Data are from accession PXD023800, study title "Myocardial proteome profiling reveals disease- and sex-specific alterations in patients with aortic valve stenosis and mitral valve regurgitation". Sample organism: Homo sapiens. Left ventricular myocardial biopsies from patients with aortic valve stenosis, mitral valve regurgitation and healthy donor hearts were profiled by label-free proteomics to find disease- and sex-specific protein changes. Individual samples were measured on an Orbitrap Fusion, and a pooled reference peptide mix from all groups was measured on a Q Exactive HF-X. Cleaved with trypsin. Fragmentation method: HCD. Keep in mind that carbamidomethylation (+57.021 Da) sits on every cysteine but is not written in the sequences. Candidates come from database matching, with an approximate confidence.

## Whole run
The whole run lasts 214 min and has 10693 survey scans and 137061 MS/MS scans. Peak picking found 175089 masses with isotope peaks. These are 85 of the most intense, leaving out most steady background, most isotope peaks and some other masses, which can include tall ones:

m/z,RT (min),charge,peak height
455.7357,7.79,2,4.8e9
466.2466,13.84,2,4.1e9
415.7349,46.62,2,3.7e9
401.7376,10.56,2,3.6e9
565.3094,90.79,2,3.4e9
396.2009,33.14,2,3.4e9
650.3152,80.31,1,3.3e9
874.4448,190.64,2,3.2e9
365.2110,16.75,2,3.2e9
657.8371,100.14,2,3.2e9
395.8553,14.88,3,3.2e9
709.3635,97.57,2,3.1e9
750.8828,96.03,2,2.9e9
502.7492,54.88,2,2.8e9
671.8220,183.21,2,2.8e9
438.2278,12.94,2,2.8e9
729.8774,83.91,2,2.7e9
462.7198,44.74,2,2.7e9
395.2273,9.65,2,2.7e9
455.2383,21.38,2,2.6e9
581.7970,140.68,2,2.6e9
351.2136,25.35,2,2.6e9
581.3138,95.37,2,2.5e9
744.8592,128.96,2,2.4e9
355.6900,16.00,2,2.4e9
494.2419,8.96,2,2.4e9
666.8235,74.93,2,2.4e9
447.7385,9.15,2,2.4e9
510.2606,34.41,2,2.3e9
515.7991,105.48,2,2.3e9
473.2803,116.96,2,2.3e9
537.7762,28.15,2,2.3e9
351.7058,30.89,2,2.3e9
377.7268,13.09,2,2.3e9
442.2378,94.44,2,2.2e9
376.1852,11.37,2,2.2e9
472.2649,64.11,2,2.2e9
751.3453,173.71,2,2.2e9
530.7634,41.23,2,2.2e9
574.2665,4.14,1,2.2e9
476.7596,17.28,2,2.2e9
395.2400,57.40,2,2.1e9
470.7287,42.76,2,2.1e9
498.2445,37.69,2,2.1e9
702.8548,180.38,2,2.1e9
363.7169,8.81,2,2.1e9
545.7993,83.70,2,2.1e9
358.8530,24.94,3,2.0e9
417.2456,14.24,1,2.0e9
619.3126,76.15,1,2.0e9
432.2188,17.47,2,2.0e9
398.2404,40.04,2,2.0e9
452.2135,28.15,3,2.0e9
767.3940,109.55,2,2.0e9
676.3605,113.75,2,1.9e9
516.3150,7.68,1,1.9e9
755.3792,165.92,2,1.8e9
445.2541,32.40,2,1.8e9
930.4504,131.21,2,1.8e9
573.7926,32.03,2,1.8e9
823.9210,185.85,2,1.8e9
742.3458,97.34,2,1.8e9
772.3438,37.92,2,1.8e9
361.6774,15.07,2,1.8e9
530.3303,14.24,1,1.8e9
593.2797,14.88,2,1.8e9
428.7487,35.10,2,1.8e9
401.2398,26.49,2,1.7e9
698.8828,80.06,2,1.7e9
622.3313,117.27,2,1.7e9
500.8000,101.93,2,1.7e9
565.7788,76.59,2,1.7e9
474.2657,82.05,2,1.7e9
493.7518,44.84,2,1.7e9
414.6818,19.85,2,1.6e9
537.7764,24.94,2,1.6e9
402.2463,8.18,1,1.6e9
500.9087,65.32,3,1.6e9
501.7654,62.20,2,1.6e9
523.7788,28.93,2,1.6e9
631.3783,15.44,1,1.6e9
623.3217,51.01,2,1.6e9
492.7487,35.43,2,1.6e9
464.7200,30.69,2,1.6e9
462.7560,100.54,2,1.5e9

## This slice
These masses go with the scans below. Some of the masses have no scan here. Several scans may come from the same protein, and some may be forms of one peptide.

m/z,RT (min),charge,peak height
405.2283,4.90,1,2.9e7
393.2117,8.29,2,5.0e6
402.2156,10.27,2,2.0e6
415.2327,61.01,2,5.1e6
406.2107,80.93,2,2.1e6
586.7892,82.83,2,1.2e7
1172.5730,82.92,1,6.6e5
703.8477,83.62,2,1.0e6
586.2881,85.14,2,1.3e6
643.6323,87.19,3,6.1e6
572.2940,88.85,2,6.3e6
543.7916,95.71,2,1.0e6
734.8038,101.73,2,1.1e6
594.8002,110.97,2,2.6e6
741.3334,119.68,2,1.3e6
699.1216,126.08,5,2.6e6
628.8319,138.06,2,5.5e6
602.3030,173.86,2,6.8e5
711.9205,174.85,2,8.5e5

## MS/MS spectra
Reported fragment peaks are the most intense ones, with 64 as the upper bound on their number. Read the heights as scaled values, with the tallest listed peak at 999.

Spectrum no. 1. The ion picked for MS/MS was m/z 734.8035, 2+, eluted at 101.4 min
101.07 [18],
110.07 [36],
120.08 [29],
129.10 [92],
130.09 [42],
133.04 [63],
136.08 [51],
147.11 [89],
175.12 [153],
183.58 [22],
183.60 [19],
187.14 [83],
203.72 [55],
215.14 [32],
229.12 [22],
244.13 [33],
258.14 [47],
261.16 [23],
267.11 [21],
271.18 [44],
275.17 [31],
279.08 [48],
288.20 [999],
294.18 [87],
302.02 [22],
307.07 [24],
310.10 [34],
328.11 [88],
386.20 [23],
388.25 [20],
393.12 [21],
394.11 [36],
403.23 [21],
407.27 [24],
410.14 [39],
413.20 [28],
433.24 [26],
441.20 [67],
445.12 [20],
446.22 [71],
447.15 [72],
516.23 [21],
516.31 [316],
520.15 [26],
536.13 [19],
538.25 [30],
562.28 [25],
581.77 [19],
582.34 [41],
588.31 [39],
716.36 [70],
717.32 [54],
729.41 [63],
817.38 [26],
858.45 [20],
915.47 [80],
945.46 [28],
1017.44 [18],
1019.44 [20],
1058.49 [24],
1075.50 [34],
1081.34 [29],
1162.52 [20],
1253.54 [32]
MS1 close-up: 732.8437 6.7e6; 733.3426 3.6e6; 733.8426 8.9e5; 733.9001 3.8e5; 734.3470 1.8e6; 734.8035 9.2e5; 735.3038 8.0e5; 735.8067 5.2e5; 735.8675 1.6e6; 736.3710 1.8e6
Best hit: unassigned

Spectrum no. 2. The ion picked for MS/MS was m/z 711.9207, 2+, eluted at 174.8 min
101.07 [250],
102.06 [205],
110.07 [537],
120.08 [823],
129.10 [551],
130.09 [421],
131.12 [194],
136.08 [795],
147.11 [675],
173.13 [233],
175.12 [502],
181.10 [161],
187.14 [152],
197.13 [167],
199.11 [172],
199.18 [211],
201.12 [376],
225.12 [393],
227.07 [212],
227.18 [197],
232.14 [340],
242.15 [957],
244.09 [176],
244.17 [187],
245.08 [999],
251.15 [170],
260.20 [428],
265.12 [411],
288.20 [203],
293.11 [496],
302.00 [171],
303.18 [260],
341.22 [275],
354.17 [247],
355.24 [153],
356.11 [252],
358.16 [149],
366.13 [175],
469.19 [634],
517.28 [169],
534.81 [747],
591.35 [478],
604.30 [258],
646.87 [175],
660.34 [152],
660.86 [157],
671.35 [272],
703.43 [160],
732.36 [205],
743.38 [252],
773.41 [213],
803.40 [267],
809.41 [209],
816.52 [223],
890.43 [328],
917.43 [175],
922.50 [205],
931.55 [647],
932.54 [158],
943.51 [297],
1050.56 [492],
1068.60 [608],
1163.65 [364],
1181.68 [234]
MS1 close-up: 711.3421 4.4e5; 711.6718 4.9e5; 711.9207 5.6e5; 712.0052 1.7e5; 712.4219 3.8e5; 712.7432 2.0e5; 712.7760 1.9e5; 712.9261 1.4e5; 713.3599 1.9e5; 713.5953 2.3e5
Best hit: LQLHDLTTGALLK - 99%
Assignments: immonium Q 101.07, immonium H 110.07, y1-H2O 129.10, y1-NH3 130.09, y1 147.11, b2-NH3 225.12, b2 242.15, y2 260.20, b3 355.24, b10-NH3++ 517.28, y10++ 534.81, y11++ 591.35, y12-NH3++ 646.87, y7 703.43, y8 816.52, b8 922.50, y9 931.55, b10 1050.56, y10 1068.60, b11 1163.65, y11 1181.68

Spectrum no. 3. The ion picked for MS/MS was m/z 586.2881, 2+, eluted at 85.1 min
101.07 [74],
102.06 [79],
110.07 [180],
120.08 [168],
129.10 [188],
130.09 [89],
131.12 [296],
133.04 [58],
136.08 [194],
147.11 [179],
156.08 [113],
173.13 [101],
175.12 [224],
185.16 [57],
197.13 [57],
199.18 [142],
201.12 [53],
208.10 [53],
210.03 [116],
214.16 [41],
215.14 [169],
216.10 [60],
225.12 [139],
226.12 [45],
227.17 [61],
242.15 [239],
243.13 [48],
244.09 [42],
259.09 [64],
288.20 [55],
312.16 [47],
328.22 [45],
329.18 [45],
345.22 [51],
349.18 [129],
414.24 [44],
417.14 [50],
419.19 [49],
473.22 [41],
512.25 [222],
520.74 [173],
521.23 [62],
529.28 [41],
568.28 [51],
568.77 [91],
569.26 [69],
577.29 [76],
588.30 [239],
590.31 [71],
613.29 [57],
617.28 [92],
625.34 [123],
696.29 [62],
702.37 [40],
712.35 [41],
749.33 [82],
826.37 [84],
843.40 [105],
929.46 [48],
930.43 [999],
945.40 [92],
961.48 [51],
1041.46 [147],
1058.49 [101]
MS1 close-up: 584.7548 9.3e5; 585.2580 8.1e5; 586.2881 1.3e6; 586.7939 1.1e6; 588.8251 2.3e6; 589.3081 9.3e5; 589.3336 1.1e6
Best hit: LQSW[Dioxidation]LYSSR - 90%
Assignments: immonium Q 101.07, immonium Y 136.08, y1 175.12, a2 214.16, internal-QS 216.10, b2-NH3 225.12, b2 242.15, b3 329.18, y3 349.18, y4 512.25, y8-H2O++ 520.74, y8-NH3++ 521.23, parent-H2O++ 577.29, y5 625.34, y6-NH3 826.37, y6 843.40, y7 930.43, y8-NH3 1041.46, y8 1058.49

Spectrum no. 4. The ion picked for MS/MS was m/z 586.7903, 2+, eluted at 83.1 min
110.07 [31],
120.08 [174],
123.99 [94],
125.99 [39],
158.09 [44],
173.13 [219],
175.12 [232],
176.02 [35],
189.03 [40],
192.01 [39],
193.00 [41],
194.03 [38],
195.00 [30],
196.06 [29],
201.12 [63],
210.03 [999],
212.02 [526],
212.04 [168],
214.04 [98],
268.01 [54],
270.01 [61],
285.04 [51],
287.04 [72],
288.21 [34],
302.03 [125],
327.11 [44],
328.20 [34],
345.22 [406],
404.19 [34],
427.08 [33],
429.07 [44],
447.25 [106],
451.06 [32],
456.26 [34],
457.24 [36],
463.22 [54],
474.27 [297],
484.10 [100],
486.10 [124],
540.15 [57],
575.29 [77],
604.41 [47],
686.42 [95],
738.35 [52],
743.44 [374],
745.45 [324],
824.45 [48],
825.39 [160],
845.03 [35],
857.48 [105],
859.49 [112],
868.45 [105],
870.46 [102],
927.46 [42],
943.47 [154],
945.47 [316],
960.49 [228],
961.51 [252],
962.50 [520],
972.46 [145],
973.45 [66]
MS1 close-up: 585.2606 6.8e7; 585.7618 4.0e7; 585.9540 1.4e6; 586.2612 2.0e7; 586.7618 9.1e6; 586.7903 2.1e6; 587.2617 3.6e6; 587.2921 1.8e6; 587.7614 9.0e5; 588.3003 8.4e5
Best hit: VTFSMDAFVR - 90%
Assignments: immonium F 120.08, y1-NH3 158.09, a2 173.13, y1 175.12, b2 201.12, y6 738.35, y7 825.39, y8 972.46

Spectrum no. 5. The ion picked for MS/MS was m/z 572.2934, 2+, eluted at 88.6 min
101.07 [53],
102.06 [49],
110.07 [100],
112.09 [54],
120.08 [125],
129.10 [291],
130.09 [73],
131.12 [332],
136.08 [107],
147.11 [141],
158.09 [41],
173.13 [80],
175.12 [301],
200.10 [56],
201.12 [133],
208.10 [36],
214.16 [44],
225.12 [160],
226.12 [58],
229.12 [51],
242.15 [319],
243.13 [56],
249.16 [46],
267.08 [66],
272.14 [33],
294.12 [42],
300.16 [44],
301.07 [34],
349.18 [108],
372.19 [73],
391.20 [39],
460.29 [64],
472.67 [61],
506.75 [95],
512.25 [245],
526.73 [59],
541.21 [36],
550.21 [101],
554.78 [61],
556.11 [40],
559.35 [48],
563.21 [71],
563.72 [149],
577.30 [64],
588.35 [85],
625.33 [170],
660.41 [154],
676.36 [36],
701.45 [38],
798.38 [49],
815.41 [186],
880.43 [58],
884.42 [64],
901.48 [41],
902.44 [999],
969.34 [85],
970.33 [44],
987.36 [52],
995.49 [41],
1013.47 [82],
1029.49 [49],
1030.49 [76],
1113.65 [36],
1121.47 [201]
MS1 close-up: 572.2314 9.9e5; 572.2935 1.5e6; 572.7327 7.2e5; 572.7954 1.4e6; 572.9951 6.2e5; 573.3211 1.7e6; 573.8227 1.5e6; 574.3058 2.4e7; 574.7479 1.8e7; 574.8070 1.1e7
Relative to scan 3, this peptide measures about 27.99 Da lighter. The peaks in common include scan 3's b2, y1, y3, y4 and y5. Shifted by that mass: that scan's y6 to 815.41, y7 to 902.44, y8 to 1030.49.
Best hit: LQSW[Trp->Kynurenin]LYSSR - 90%
Assignments: immonium Q 101.07, immonium R-NH3 112.09, immonium Y 136.08, y1-NH3 158.09, y1 175.12, a2 214.16, b2-NH3 225.12, b2 242.15, y3 349.18, internal-SW[Trp->Kynurenin]L 391.20, y8-H2O++ 506.75, y4 512.25, y5 625.33, y6-NH3 798.38, y6 815.41, y7 902.44, y8-NH3 1013.47, y8 1030.49

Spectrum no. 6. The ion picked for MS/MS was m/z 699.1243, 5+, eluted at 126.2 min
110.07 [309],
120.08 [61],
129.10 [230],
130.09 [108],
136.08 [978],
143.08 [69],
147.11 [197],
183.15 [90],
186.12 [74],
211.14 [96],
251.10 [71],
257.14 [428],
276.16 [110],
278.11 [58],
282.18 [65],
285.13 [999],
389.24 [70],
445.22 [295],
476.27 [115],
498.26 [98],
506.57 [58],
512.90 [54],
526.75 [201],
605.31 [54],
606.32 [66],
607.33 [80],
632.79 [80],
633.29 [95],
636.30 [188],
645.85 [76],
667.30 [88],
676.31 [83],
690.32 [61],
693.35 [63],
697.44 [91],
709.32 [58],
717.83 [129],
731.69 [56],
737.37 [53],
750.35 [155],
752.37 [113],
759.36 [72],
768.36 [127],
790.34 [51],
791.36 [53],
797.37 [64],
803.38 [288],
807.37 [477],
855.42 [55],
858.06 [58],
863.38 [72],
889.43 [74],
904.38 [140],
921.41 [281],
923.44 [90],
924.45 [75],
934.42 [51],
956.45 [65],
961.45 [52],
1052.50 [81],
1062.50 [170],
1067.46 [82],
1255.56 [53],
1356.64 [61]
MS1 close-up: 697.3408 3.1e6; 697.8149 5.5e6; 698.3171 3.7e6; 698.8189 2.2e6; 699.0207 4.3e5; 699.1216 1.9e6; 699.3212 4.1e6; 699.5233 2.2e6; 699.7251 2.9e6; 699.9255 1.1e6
Best hit: HFPEAGIHYPDSTTGDGKPLATDYNGNCSLEK - 99%
Assignments: immonium H 110.07, immonium F 120.08, y1-H2O 129.10, y1-NH3 130.09, immonium Y 136.08, y1 147.11, internal-PL-CO 183.15, internal-GK 186.12, internal-PL 211.14, a2 257.14, y2 276.16, internal-YN 278.11, internal-PLA 282.18, b2 285.13, y3 389.24, b8++ 445.22, y4 476.27, internal-PLATD 498.26, b9++ 526.75, internal-PEAGIH 605.31, b11++ 632.79, b11++ isotope 633.29, y5 636.30, b12-H2O++ 667.30, b12++ 676.31, b13-H2O++ 717.83, y6 750.35, b7 752.37, b14-H2O++ 768.36, y7-NH3 790.34, y14++ 791.36, b23+++ 803.38, y7 807.37, y15++ 855.42, b16++ 863.38, b8 889.43, y8-NH3 904.38, y8 921.41, b9 1052.50

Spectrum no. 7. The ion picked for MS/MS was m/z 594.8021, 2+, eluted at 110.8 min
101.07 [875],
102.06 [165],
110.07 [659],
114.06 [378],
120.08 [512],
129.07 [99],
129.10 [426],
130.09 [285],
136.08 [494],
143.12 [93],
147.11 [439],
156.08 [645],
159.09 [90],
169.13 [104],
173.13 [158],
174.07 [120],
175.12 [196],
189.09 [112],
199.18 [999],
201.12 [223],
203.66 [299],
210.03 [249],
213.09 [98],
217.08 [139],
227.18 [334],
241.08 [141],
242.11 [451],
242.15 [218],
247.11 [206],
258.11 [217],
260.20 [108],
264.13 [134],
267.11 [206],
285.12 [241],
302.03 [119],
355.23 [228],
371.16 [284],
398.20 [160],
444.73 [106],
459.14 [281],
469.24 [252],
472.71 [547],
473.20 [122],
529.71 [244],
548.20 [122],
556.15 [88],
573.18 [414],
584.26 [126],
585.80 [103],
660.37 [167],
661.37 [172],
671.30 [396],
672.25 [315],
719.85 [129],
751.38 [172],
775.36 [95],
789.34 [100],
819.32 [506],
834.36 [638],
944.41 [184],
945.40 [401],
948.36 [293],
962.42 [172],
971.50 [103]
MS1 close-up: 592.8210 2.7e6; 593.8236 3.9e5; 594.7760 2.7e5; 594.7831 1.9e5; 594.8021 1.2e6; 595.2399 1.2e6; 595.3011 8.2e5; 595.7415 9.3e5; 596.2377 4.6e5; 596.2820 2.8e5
Best hit: LLQYSDALEH - 99%
Assignments: immonium Q 101.07, immonium E 102.06, immonium H 110.07, immonium Y 136.08, y1 156.08, a2 199.18, b2 227.18, internal-LQ 242.15, y2-H2O 267.11, y2 285.12, b3 355.23, y3 398.20, y4 469.24, y8-H2O++ 472.71, y8-NH3++ 473.20, y5 584.26, parent-H2O++ 585.80, y6 671.30, y7 834.36, y8-H2O 944.41, y8-NH3 945.40, y8 962.42

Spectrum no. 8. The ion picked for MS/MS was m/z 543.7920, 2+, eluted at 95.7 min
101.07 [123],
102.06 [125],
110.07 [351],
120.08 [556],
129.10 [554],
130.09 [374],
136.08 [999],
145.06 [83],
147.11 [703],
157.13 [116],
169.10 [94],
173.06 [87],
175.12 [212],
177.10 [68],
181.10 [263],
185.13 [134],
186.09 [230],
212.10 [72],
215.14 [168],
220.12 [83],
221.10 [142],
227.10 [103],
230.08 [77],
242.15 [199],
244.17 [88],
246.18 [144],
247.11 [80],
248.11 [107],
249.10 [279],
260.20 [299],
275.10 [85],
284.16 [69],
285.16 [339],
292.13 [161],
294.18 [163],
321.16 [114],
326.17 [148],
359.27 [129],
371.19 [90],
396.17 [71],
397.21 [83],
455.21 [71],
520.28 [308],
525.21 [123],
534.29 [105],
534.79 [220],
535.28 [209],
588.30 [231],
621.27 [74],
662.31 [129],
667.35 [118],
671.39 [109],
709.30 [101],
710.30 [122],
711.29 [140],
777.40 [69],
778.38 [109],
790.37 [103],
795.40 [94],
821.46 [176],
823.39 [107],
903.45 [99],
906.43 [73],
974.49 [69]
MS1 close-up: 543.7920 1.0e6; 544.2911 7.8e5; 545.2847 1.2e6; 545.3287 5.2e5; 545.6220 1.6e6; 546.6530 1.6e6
Best hit: QHFEWLVK - 85%
Assignments: a1 101.07, immonium E 102.06, immonium H 110.07, immonium F 120.08, y1-H2O 129.10, y1-NH3 130.09, y1 147.11, y2 246.18, b2-H2O 248.11, b2-NH3 249.10, y3 359.27, b3-NH3 396.17, b4-NH3 525.21, parent-H2O++ 534.79, parent-NH3++ 535.28, b5-H2O 710.30, b5-NH3 711.29, y6 821.46, b6-H2O 823.39

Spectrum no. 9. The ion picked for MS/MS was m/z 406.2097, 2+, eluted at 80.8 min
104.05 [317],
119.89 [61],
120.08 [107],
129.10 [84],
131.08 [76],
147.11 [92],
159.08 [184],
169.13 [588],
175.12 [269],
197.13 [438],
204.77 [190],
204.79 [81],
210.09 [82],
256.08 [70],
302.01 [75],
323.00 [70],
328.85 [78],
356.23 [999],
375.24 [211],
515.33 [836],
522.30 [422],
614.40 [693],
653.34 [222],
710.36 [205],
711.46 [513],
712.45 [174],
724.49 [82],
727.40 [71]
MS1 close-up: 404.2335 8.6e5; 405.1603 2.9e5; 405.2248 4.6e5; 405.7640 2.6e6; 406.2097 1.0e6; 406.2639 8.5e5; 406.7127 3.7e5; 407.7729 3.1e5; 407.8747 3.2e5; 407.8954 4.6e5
Best hit: TGMFSIR - 99%
Assignments: immonium M 104.05, immonium F 120.08, a2 131.08, b2 159.08, y1 175.12, y3 375.24, y4 522.30, y5 653.34, y6 710.36

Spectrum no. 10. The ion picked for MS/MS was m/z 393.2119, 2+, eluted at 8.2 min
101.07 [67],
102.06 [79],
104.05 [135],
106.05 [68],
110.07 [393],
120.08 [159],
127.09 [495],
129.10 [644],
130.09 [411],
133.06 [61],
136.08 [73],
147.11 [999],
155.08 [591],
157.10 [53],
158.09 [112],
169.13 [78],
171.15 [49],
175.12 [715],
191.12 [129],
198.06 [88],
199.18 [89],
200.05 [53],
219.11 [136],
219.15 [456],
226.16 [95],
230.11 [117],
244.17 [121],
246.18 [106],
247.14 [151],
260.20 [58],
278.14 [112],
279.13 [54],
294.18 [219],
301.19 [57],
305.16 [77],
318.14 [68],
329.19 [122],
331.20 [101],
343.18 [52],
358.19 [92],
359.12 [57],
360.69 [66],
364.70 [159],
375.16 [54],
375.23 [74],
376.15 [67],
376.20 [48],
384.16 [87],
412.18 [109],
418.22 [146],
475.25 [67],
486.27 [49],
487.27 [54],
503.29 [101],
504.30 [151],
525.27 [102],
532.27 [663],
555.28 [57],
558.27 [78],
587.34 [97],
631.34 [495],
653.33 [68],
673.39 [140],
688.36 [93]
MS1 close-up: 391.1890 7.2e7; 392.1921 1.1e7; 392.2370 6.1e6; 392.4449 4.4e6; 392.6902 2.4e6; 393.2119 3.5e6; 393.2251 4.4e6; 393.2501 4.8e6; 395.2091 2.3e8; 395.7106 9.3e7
Best hit: GPVGSSGPK - 99%
Assignments: a2 127.09, y1-H2O 129.10, y1-NH3 130.09, y1 147.11, b2 155.08, a3 226.16, y2 244.17, y3 301.19, y8++ 364.70, y5 475.25, y6 532.27, y7 631.34

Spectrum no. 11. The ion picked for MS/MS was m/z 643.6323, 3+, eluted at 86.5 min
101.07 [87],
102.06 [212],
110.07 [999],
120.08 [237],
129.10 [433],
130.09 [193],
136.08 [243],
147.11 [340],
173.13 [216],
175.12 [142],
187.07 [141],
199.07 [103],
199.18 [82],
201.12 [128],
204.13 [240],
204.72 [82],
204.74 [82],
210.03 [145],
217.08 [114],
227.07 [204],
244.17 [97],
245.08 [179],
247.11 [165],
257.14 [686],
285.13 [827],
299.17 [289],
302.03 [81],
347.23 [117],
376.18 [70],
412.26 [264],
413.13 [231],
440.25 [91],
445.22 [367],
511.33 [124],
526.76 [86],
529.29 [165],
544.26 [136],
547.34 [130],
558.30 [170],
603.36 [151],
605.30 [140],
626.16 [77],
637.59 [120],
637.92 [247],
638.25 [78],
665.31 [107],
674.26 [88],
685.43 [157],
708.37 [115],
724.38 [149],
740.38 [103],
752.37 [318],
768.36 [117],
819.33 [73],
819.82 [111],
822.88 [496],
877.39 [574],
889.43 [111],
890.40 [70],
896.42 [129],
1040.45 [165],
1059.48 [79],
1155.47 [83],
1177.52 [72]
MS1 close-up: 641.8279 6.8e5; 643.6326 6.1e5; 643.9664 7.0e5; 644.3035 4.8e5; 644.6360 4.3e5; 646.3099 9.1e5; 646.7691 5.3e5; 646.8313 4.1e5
Relative to scan 6, this peptide measures about 1562.71 Da lighter. The peaks in common include scan 6's b2, b7, b8, b8++, b9++ and y1.
Best hit: HFPEAGIHYPDSTTGDGK - 99%
Assignments: immonium E 102.06, immonium H 110.07, immonium F 120.08, y1-H2O 129.10, y1-NH3 130.09, immonium Y 136.08, y1 147.11, y2 204.13, a2 257.14, b2 285.13, y4 376.18, b8++ 445.22, b9++ 526.76, internal-PEAGIH 605.30, y7 665.31, a7 724.38, b7 752.37, b14-H2O++ 768.36, y16++ 822.88, y9 877.39, b8 889.43, y17++ 896.42, y10 1040.45, y11 1177.52

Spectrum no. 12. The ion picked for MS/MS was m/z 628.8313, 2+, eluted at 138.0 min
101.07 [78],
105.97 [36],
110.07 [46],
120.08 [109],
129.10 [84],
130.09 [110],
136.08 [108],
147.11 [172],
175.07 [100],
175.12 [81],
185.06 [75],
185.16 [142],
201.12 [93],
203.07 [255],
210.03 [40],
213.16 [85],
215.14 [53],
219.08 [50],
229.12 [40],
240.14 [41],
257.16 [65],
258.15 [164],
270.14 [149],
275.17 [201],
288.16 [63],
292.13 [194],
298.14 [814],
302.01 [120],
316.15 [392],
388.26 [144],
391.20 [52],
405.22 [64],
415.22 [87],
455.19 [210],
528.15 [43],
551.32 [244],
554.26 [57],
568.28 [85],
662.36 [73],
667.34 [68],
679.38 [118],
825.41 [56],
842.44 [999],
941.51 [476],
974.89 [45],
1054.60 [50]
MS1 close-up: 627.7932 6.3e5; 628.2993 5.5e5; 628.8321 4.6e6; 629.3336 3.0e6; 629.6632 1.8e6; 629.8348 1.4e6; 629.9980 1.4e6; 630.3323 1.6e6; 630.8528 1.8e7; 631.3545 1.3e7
Best hit: DSLVYQYLQK - 99%
Assignments: immonium Q 101.07, y1-H2O 129.10, y1-NH3 130.09, immonium Y 136.08, y1 147.11, a2 175.07, b2-H2O 185.06, internal-LV-CO 185.16, internal-SL 201.12, b2 203.07, internal-LV 213.16, y2-H2O 257.16, y2-NH3 258.15, y2 275.17, a3 288.16, internal-YQ 292.13, b3-H2O 298.14, b3 316.15, y3 388.26, internal-VYQ 391.20, internal-QYL 405.22, b4 415.22, internal-YQY 455.19, y4 551.32, internal-VYQY 554.26, internal-YQYL 568.28, y5-NH3 662.36, y5 679.38, y6-NH3 825.41, y6 842.44, y7 941.51, y8 1054.60

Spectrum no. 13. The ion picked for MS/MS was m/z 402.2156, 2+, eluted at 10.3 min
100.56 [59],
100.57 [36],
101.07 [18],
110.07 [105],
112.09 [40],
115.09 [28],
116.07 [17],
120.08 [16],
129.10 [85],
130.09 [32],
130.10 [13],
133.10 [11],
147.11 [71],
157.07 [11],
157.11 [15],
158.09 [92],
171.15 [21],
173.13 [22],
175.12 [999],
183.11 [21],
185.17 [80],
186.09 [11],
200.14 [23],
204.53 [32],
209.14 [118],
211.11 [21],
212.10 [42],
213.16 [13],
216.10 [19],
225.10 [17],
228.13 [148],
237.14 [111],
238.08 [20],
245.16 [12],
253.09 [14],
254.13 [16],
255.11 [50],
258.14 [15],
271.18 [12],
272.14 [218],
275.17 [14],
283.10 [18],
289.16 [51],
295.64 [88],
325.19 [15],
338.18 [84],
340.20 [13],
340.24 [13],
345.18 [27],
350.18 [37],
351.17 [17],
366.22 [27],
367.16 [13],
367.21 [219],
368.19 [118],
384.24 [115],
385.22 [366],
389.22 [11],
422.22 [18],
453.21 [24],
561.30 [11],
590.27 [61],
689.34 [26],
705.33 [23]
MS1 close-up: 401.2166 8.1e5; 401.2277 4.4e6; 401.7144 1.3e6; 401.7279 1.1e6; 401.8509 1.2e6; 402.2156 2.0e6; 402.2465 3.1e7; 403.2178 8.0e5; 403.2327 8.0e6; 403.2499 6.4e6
Best hit: no reliable match

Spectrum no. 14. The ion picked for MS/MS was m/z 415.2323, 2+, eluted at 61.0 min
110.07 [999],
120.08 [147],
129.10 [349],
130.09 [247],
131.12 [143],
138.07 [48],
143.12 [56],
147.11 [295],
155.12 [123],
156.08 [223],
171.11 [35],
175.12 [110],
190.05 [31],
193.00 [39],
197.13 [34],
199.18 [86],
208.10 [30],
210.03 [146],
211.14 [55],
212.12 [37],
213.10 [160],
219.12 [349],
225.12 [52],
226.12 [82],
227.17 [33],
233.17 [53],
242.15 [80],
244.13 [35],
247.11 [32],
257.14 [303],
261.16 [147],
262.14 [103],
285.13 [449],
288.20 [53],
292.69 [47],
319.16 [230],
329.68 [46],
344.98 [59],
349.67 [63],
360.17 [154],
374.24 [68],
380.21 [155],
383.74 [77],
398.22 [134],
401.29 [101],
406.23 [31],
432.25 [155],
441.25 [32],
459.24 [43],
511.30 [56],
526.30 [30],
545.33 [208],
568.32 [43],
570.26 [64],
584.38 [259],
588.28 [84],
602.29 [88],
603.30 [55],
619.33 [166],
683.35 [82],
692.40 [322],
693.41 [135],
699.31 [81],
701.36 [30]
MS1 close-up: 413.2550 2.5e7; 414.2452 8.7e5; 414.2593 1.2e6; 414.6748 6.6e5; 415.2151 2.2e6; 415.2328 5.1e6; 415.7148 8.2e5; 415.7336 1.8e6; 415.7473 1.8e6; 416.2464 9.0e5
Best hit: HFLLGDK - 99%
Assignments: immonium H 110.07, immonium F 120.08, y1-H2O 129.10, y1-NH3 130.09, internal-LG-CO 143.12, y1 147.11, internal-LG 171.11, internal-LL-CO 199.18, internal-LL 227.17, internal-FL-CO 233.17, y2-H2O 244.13, a2 257.14, internal-FL 261.16, y2 262.14, b2 285.13, y3 319.16, b3-H2O 380.21, b3 398.22, parent-H2O++ 406.23, y4 432.25, b4 511.30, y5 545.33, b5 568.32, b6 683.35, y6 692.40

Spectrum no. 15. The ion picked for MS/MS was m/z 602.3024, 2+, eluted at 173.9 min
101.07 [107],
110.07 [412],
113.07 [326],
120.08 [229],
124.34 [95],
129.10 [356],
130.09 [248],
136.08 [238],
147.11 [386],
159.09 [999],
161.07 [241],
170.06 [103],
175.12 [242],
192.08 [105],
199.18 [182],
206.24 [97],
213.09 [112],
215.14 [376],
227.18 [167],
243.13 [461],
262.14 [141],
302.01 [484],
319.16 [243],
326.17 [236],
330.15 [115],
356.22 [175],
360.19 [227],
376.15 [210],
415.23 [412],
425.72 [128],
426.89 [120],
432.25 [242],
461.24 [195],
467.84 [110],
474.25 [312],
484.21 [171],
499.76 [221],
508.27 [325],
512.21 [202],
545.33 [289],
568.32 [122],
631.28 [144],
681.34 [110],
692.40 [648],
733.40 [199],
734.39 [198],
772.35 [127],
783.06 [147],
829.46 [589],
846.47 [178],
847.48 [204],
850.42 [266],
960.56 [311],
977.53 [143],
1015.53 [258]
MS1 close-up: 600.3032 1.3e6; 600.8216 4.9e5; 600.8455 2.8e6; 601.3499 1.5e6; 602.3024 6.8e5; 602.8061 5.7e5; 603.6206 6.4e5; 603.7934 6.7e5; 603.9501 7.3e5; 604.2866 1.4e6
Against scan 14, the neutral mass is about 374.14 Da heavier. Recurring here: that scan's y1, y2, y3, y4, y5 and y6. Moved by the same mass: scan 14's b3 to 772.35 (b6 here).
Best hit: GMWHFLLGDK - 99%
Assignments: immonium H 110.07, immonium F 120.08, y1-H2O 129.10, y1-NH3 130.09, y1 147.11, immonium W 159.09, a2 161.07, internal-LL-CO 199.18, internal-LL 227.18, y2 262.14, y3 319.16, y7++ 415.23, y4 432.25, a4 484.21, y8-NH3++ 499.76, y8++ 508.27, b4 512.21, y5 545.33, y6 692.40, b6 772.35, y7 829.46, y8 1015.53

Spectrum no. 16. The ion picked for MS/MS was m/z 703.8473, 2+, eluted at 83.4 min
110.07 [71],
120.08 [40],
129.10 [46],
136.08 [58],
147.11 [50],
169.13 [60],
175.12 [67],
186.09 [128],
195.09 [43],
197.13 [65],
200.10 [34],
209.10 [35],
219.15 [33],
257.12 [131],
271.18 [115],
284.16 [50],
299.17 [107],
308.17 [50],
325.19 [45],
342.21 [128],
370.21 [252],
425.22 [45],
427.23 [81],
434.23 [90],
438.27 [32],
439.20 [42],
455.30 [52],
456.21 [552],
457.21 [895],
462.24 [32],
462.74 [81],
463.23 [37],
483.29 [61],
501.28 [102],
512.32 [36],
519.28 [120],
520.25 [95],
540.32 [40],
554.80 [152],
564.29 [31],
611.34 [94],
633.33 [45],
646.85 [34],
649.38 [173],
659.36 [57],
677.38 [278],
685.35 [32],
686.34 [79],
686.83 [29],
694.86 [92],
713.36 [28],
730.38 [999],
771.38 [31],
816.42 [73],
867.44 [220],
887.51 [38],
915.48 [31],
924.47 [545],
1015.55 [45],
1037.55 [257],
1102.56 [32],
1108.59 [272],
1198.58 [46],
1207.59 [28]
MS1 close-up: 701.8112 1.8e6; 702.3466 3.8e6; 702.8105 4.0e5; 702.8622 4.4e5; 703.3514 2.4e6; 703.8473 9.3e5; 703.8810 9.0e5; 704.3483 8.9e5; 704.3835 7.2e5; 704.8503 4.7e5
Best hit: QAYEVLSDPQTR - 20%; or KSTPSTGSPSQSSR - 10%
Assignments for the first candidate: immonium Y 136.08, y1 175.12, b2 200.10, y4 501.28, b6-H2O 686.34, parent-H2O++ 694.86, y7 816.42, y8 915.48, y10 1207.59

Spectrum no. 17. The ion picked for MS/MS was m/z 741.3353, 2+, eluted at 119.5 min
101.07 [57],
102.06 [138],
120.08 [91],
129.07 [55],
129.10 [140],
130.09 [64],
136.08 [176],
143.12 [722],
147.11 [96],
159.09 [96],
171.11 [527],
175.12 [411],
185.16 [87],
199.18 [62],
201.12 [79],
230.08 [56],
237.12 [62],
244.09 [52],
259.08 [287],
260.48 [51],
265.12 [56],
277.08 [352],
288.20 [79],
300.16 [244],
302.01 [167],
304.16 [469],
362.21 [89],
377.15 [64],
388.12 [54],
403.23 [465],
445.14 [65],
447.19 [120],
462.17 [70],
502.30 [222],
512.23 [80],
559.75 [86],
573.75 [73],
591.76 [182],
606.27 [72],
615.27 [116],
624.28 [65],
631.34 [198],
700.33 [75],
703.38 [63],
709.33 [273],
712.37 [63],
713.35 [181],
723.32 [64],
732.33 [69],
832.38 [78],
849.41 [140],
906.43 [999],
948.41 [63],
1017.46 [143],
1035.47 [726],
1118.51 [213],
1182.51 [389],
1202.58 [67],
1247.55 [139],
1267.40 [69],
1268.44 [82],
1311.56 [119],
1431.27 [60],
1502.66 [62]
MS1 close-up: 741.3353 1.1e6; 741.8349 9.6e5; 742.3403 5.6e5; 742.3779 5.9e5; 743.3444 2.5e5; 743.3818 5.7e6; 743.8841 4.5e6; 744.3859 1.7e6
Best hit: GLEM[Oxidation]EGW[Dioxidation]EVVER - 90%
Assignments: immonium E 102.06, a2 143.12, immonium W 159.09, b2 171.11, y1 175.12, internal-EM[Oxidation]-H2O 259.08, internal-EM[Oxidation] 277.08, b3 300.16, y2 304.16, y3 403.23, b4 447.19, y4 502.30, b5-CH4SO 512.23, y9++ 591.76, y5 631.34, parent-CH4SO++ 709.33, parent-H2O++ 732.33, y6-NH3 832.38, y6 849.41, y7 906.43, y8-H2O 1017.46, y8 1035.47, y9-CH4SO 1118.51, y9 1182.51, y10-CH4SO 1247.55, y10 1311.56

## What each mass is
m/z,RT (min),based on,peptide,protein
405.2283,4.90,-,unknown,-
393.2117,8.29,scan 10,GPVGSSGPK,COL5A2
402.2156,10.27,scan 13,unknown,-
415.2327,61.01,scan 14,HFLLGDK,NDUFA10
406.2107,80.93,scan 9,TGMFSIR,HACD1
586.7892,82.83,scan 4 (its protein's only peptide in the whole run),VTFSMDAFVR,KDM4D (or a close relative) (rests on one peptide)
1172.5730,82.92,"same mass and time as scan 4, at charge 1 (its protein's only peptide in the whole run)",VTFSMDAFVR,KDM4D (or a close relative) (rests on one peptide)
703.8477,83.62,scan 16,QAYEVLSDPQTR (only a guess),"DNAJC11, if the peptide is right"
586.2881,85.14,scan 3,LQSW[Dioxidation]LYSSR,NDUFA10
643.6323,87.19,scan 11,HFPEAGIHYPDSTTGDGK,NDUFA10
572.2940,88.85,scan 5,LQSW[Trp->Kynurenin]LYSSR,NDUFA10
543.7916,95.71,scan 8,QHFEWLVK,PREP
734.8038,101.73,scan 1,unknown,-
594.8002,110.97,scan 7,LLQYSDALEH,NDUFA10
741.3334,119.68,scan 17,GLEM[Oxidation]EGW[Dioxidation]EVVER,DNAJC11
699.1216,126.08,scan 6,HFPEAGIHYPDSTTGDGKPLATDYNGNCSLEK,NDUFA10
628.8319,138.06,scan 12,DSLVYQYLQK,NHLRC2
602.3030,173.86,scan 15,GMWHFLLGDK,NDUFA10
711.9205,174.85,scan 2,LQLHDLTTGALLK,PREP

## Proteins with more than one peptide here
- Scans 2 and 8: 2 peptides of Prolyl endopeptidase (PREP, P48147). These scans cover residues 361-373 and 606-613 of its 710 residues.
- Scans 3, 5, 6, 7, 11, 14 and 15: 6 peptides of NADH dehydrogenase [ubiquinone] 1 alpha subcomplex subunit 10, mitochondrial (NDUFA10, O95299). These scans cover residues 39-48, 85-116 and 131-149 of its 355 residues.